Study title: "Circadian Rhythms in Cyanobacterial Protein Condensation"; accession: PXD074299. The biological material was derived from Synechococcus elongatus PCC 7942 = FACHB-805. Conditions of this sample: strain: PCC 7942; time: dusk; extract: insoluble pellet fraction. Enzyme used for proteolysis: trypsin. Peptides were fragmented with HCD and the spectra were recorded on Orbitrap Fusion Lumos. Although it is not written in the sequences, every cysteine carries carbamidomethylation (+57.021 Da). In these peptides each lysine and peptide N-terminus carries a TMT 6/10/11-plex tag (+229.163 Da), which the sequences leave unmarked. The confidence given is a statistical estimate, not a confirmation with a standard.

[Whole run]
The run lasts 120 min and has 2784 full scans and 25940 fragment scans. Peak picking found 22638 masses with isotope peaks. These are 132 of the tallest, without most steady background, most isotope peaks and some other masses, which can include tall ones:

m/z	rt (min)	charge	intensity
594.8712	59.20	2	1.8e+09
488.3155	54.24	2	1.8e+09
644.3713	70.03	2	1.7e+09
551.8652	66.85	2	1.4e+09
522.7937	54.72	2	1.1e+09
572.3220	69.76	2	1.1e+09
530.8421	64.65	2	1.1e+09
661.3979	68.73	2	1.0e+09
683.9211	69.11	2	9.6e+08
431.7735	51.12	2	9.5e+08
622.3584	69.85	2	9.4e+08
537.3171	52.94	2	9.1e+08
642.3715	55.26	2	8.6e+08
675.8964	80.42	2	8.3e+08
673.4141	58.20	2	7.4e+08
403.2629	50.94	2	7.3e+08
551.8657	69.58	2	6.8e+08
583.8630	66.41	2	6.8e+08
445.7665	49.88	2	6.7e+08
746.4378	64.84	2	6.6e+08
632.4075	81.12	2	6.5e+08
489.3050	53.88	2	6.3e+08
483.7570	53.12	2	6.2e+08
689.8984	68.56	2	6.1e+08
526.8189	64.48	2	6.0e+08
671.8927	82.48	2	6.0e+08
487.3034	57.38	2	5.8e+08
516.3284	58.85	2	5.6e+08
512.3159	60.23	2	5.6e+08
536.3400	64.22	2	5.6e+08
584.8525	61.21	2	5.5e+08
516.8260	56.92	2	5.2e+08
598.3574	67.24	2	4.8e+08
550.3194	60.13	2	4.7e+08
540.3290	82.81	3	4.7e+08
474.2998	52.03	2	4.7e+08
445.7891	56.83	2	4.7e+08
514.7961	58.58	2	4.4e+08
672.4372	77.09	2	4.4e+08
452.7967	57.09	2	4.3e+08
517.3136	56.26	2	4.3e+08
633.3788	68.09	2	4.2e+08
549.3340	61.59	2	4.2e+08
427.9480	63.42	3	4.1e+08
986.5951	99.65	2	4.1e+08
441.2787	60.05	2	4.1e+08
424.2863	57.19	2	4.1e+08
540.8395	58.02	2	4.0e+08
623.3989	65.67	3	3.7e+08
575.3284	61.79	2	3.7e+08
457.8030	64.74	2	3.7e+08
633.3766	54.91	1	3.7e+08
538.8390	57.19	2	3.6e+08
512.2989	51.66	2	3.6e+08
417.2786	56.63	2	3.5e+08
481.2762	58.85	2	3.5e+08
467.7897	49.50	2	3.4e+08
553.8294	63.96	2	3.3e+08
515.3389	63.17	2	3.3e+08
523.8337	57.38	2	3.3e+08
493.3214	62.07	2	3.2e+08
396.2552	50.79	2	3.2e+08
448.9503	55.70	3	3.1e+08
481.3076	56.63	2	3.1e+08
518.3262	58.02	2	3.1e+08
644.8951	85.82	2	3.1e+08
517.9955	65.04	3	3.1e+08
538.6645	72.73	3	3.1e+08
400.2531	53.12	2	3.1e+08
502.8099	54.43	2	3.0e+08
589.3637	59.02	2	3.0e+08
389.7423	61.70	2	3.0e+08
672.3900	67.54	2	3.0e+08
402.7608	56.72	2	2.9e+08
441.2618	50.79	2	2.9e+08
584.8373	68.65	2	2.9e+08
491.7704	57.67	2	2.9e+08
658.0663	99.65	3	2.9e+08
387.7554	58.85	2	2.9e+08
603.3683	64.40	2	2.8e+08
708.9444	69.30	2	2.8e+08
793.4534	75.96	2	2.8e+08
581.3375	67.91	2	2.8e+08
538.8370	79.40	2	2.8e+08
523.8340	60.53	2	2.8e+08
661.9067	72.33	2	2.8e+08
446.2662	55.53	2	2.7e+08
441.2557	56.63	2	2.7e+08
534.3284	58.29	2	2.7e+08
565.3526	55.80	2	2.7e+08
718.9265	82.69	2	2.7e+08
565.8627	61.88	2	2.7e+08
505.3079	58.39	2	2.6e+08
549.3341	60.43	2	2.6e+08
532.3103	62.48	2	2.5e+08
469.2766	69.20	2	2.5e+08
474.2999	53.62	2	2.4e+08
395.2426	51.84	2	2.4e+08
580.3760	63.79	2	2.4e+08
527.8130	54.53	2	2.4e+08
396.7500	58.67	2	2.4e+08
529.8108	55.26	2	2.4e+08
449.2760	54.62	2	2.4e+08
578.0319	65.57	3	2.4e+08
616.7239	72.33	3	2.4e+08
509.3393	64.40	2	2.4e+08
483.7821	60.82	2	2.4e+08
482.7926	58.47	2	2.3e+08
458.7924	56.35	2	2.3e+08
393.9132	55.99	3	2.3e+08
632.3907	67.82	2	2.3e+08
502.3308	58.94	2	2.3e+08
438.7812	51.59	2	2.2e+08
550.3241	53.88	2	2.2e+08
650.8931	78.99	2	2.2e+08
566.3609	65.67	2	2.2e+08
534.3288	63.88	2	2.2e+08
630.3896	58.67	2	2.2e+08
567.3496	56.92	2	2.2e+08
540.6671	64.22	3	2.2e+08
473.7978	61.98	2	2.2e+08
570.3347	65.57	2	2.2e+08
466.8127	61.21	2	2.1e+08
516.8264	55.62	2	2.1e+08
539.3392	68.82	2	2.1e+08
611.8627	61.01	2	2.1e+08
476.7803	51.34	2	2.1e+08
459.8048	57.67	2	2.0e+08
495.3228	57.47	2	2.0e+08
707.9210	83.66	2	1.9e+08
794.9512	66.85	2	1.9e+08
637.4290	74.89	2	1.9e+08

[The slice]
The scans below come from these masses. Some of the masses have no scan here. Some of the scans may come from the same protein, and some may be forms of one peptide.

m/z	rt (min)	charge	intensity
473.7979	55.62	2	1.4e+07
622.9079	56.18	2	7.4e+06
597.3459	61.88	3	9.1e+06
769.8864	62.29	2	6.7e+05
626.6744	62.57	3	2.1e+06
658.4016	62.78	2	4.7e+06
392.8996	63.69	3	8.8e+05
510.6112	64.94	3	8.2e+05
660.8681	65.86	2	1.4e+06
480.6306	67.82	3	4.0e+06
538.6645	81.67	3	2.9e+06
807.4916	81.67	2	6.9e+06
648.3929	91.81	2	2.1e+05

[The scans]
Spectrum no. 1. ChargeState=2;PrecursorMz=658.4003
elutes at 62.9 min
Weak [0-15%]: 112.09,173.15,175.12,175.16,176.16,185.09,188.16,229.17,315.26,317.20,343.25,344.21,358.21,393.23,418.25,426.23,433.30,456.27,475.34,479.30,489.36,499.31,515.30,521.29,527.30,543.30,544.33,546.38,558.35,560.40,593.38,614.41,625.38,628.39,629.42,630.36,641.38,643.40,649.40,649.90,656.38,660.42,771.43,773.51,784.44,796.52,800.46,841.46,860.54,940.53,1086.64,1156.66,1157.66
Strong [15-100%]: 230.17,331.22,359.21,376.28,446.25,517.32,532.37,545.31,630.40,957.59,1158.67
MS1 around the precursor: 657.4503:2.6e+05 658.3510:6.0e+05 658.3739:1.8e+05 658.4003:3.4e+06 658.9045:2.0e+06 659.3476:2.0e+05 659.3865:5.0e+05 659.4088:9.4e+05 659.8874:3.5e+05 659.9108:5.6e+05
Candidates: {"EPSLQGVK": "firm"}
From: Carboxysome shell vertex protein CcmL (ccmL, Q03512)
What each peak is: intact tag 230.17; a1 331.22; b1 359.21; y1 376.28; int PSLQ 426.23; b2 456.27; y2 475.34; y7^2+ 479.30; a3 515.30; y3 532.37; b3 543.30; a4 628.39; y4-NH3 643.40; precursor-H2O^2+ 649.40; precursor-NH3^2+ 649.90; b4 656.38; y4 660.42; y5 773.51; b5 784.44; b6 841.46; y6 860.54; b7 940.53; y7 957.59

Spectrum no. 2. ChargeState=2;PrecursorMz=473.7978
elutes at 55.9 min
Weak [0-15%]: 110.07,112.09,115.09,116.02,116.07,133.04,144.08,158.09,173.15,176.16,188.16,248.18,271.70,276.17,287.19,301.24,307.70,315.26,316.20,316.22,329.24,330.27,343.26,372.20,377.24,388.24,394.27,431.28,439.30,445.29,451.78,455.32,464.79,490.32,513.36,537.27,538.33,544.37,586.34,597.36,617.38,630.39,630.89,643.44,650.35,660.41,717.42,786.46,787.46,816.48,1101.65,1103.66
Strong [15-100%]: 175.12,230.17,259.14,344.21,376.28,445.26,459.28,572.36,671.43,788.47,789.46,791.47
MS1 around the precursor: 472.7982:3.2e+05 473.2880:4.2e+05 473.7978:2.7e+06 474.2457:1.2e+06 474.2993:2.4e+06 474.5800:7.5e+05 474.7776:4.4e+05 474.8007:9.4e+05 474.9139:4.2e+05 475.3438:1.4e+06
Candidates: {"GTALVTR": "firm"}
From: mannose-1-phosphate guanylyltransferase (Synpcc7942_1608, Q31MT1)
What each peak is: immonium R-NH3 112.09; y1-NH3 158.09; y1 175.12; intact tag 230.17; y2-NH3 259.14; y2 276.17; b1 287.19; b2 388.24; a3 431.28; b3 459.28; precursor-H2O^2+ 464.79; a4 544.37; b4 572.36; a5 643.44; y6 660.41; b5 671.43

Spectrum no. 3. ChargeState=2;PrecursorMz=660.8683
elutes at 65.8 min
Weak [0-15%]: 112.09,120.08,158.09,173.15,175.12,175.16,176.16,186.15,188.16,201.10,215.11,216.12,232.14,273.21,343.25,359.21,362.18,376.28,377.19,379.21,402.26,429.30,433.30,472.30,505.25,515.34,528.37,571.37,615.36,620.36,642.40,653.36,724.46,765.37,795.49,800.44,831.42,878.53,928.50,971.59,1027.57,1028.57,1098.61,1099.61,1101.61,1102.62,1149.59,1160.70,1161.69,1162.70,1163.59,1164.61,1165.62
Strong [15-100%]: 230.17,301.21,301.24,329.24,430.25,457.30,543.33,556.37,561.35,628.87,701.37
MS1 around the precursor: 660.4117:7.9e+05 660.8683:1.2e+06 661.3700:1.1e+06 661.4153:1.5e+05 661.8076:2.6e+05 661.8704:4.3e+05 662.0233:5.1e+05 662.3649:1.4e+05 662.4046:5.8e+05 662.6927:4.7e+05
Candidates: {"VQVPAAM[Oxidation]FGR": "firm"}
From: D-alanyl-D-alanine dipeptidase (dpdX, Q8GAA2)
What each peak is: immonium R-NH3 112.09; immonium F 120.08; y1-NH3 158.09; y1 175.12; y2-NH3 215.11; intact tag 230.17; y2 232.14; a1 301.24; b1 329.24; y3-NH3 362.18; y3 379.21; a2 429.30; b2 457.30; a3 528.37; b3 556.37; precursor-CH4SO^2+ 628.87; y7-CH4SO 701.37; b5 724.46; y7 765.37; b6 795.49; y8-CH4SO 800.44; b7-CH4SO 878.53; y9-CH4SO 928.50

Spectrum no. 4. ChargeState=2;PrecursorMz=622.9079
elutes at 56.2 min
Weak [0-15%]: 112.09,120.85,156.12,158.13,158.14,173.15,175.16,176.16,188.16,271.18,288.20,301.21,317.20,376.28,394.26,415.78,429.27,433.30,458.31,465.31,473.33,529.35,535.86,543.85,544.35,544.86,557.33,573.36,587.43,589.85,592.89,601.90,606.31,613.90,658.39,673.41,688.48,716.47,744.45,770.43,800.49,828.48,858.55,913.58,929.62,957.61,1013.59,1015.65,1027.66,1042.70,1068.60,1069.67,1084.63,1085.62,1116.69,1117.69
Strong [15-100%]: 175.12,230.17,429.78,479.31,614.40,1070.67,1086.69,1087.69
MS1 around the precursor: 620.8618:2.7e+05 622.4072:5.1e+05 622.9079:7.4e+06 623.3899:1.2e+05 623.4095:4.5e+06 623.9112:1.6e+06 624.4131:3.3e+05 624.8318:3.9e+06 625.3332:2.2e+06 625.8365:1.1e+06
Candidates: {"KEAAVLR": "firm"}
From: Small ribosomal subunit protein uS2 (rpsB, Q31K59)
What each peak is: immonium R-NH3 112.09; y1 175.12; intact tag 230.17; y2-NH3 271.18; y2 288.20; b4^2+ 429.78; y4 458.31; b5^2+ 479.31; y5 529.35; b6^2+ 535.86; b1 587.43; precursor-H2O^2+ 613.90; precursor-NH3^2+ 614.40; y6 658.39; a2 688.48; b2 716.47; b4 858.55; a5 929.62; b5 957.61

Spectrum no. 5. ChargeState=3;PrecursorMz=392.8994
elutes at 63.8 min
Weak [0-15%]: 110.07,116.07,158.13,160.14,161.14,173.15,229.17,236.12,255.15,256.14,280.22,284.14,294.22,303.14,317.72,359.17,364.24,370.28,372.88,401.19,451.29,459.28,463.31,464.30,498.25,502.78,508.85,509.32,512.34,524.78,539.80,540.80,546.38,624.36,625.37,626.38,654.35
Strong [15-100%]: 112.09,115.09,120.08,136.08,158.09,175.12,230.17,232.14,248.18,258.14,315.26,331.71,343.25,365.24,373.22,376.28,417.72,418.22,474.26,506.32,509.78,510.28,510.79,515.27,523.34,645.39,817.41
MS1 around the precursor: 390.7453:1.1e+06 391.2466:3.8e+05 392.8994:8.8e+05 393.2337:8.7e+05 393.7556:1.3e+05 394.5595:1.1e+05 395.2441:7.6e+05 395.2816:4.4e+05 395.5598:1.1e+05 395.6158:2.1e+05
Candidates: {"IYRPWGR": "firm"}
From: mannose-1-phosphate guanylyltransferase (Synpcc7942_1608, Q31MT1)
What each peak is: immonium R-NH3 112.09; immonium Y 136.08; y1-NH3 158.09; y1 175.12; intact tag 230.17; y2 232.14; int PW-CO 256.14; y4^2+ 258.14; int PW 284.14; a1 315.26; b3^2+ 331.71; b1 343.25; y3-NH3 401.19; y6^2+ 417.72; y3 418.22; y4-NH3 498.25; b2 506.32; y4 515.27; b3-NH3 645.39; y5-NH3 654.35; y6-NH3 817.41

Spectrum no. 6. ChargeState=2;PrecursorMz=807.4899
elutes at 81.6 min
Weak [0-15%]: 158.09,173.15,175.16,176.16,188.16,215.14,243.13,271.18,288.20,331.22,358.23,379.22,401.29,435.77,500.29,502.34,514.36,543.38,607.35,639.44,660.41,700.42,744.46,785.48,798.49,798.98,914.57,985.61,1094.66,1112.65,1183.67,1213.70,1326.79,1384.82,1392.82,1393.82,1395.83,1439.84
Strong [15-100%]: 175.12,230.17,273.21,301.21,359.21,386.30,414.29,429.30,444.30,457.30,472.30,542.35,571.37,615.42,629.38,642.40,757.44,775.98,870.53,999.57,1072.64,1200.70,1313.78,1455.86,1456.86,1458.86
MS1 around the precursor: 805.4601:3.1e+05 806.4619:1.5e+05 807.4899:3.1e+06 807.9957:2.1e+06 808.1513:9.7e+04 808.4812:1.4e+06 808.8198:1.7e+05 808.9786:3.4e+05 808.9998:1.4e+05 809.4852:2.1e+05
Candidates: {"ALQSAGLEITLIR": "firm"}
From: Small ribosomal subunit protein uS11 (rpsK, Q31L29)
What each peak is: y1-NH3 158.09; y1 175.12; int IT 215.14; intact tag 230.17; int LE 243.13; y2-NH3 271.18; a1 273.21; y2 288.20; b1 301.21; a2 386.30; y3 401.29; b2 414.29; y4 502.34; a3 514.36; b3 542.35; y5 615.42; b4 629.38; b5 700.42; y6 744.46; b6 757.44; precursor-H2O^2+ 798.49; precursor-NH3^2+ 798.98; b7 870.53; y8 914.57; y9 985.61; b8 999.57; y10 1072.64; b9 1112.65; y11-NH3 1183.67; y11 1200.70; b10 1213.70; y12 1313.78; b11 1326.79

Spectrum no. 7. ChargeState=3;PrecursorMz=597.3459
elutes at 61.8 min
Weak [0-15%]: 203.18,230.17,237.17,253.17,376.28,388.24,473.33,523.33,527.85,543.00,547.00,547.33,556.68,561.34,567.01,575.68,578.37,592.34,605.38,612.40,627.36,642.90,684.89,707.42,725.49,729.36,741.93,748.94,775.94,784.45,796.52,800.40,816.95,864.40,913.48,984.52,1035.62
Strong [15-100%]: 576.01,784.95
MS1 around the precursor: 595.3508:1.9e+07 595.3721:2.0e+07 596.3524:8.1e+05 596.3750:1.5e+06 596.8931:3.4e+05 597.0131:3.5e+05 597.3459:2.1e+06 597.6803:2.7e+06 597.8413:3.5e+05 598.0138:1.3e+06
Candidates: {"M[Oxidation]EETGALALRPK": "firm"}
From: Small ribosomal subunit protein uS2 (rpsB, Q31K59)
What each peak is: intact tag 230.17; y2^2+ 237.17; y1 376.28; y2 473.33; y8^2+ 527.85; precursor-CH4SO^3+ 576.01; y9^2+ 578.37; y3-NH3 612.40; y10^2+ 642.90; y11^2+ 707.42; y4-NH3 725.49; b5-CH4SO 729.36; y5-NH3 796.52; b6-CH4SO 800.40; b6 864.40; b7-CH4SO 913.48; b8-CH4SO 984.52

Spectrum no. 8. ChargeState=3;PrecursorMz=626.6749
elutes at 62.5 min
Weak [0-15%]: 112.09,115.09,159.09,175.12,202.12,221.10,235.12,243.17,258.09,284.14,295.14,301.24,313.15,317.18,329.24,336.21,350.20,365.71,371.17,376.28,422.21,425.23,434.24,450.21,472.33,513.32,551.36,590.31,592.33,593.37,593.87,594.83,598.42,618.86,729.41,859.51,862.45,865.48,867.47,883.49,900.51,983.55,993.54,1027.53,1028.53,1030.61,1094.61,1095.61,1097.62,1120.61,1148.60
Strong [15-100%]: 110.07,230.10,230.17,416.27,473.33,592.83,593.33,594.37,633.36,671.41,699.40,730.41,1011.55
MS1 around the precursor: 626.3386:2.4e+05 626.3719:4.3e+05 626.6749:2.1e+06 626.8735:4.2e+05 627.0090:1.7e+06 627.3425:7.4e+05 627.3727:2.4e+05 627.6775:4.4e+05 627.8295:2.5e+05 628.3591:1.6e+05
Candidates: {"VSPWPSQHPCPK": "firm"}
From: Uncharacterized protein (Synpcc7942_0999, Q31PJ0)
What each peak is: immonium H 110.07; immonium W 159.09; int PC-CO 230.10; intact tag 230.17; int HP 235.12; int PC 258.09; int PW 284.14; int PSQ-H2O 295.14; a1 301.24; int PSQ 313.15; y3^2+ 317.18; b1 329.24; y4^2+ 365.71; int SPW 371.17; y1 376.28; b2 416.27; y5^2+ 434.24; int PSQH 450.21; y2 473.33; b3 513.32; y8^2+ 590.31; y3 633.36; a4 671.41; b4 699.40; y4 730.41; b6-H2O 865.48; y5 867.47; b6 883.49; a7 983.55; b7-H2O 993.54; b7 1011.55; a8 1120.61; b8 1148.60

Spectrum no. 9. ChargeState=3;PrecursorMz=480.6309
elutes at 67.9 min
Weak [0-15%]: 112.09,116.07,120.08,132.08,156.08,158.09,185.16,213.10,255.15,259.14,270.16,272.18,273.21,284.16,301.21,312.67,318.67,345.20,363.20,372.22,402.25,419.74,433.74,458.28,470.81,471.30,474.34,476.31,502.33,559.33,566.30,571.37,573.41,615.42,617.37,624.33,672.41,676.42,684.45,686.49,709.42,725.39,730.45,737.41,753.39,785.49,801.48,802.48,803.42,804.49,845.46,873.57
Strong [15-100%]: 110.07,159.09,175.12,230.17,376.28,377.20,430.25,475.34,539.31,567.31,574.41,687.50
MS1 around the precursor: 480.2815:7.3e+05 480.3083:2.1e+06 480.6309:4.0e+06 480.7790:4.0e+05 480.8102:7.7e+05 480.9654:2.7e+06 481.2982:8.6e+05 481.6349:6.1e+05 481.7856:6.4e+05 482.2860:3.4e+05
Candidates: {"AEHWIVVK": "firm"}
From: mannose-1-phosphate guanylyltransferase (Synpcc7942_1608, Q31MT1)
What each peak is: immonium H 110.07; immonium W 159.09; intact tag 230.17; a1 273.21; b3^2+ 284.16; b1 301.21; y1 376.28; b4^2+ 377.20; a2 402.25; b2 430.25; b5^2+ 433.74; y2 475.34; a3 539.31; b3 567.31; y3 574.41; y4 687.50; a4 725.39; b4 753.39; y5 873.57

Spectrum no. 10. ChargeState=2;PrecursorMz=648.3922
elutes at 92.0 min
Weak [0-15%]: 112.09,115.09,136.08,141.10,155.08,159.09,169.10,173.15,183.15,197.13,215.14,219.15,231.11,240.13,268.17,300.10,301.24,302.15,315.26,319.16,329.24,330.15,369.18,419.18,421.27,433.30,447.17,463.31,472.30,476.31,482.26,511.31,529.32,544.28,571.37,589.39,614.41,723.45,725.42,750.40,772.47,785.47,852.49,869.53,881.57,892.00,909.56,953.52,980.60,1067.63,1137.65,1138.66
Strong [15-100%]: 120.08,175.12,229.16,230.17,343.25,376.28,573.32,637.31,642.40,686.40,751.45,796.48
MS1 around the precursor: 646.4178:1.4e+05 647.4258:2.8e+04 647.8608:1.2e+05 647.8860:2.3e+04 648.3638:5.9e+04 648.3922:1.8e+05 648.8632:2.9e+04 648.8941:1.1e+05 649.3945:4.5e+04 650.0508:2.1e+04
Candidates: {"LEGLPGLASPL": "firm"}
From: mannose-1-phosphate guanylyltransferase (Synpcc7942_1608, Q31MT1)
What each peak is: y2 229.16; intact tag 230.17; int GLP 268.17; a1 315.26; b1 343.25; b2 472.30; b3-H2O 511.31; b3 529.32; a4 614.41; b4 642.40; b6 796.48; a7 881.57; b7 909.56; y10 953.52; b8 980.60; b9 1067.63

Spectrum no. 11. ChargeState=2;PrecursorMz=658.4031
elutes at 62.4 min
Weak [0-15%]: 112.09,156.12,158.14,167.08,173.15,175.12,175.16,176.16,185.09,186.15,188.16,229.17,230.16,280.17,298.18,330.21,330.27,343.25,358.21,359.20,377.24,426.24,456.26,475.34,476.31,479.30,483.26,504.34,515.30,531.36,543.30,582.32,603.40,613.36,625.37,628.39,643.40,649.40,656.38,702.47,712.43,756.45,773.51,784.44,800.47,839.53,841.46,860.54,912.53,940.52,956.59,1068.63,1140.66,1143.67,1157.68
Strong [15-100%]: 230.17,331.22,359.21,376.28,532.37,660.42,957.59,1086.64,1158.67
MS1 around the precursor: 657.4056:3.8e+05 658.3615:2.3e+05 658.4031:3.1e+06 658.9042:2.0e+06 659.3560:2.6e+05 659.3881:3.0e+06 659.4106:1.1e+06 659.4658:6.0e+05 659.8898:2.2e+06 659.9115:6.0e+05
Same precursor as scan 1. Shared peaks include that scan's y1, y2, y3, y4, y5, y6, y7 and y7^2+.
Candidates: {"EPSLQGVK": "firm"}
From: Carboxysome shell vertex protein CcmL (ccmL, Q03512)
What each peak is: int PS-H2O 167.08; int PS 185.09; intact tag 230.17; int PSL-H2O 280.17; int PSL 298.18; a1 331.22; b1 359.21; y1 376.28; int PSLQ 426.24; b2 456.26; y2 475.34; y7^2+ 479.30; int PSLQG 483.26; a3 515.30; y3 532.37; b3 543.30; int PSLQGV 582.32; a4 628.39; y4-NH3 643.40; precursor-H2O^2+ 649.40; b4 656.38; y4 660.42; a5 756.45; y5 773.51; b5 784.44; b6 841.46; y6 860.54; a7 912.53; b7 940.52; y7 957.59

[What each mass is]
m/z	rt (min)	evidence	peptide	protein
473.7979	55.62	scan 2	GTALVTR	mannose-1-phosphate guanylyltransferase (Q31MT1)
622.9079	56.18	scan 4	KEAAVLR	rpsB
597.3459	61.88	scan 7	M[Oxidation]EETGALALRPK	rpsB
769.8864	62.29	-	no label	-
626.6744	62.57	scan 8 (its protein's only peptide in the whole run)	VSPWPSQHPCPK	Uncharacterized protein (Q31PJ0) (rests on one peptide)
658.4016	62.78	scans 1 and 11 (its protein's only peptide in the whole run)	EPSLQGVK	ccmL (rests on one peptide)
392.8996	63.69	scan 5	IYRPWGR	mannose-1-phosphate guanylyltransferase (Q31MT1)
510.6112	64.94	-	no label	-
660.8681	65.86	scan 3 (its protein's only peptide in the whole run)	VQVPAAM[Oxidation]FGR	dpdX (rests on one peptide)
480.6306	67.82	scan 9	AEHWIVVK	mannose-1-phosphate guanylyltransferase (Q31MT1)
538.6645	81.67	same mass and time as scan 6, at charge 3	ALQSAGLEITLIR	rpsK
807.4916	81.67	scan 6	ALQSAGLEITLIR	rpsK
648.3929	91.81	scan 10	LEGLPGLASPL	mannose-1-phosphate guanylyltransferase (Q31MT1)

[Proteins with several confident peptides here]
- Scans 2, 5, 9 and 10: 4 peptides of mannose-1-phosphate guanylyltransferase (Synpcc7942_1608, Q31MT1). These scans cover residues 44-54, 360-366 and 398-412 of its 469 residues.
- Scans 4 and 7: 2 peptides of Small ribosomal subunit protein uS2 (rpsB, Q31K59). These scans cover residues 120-138 of its 251 residues.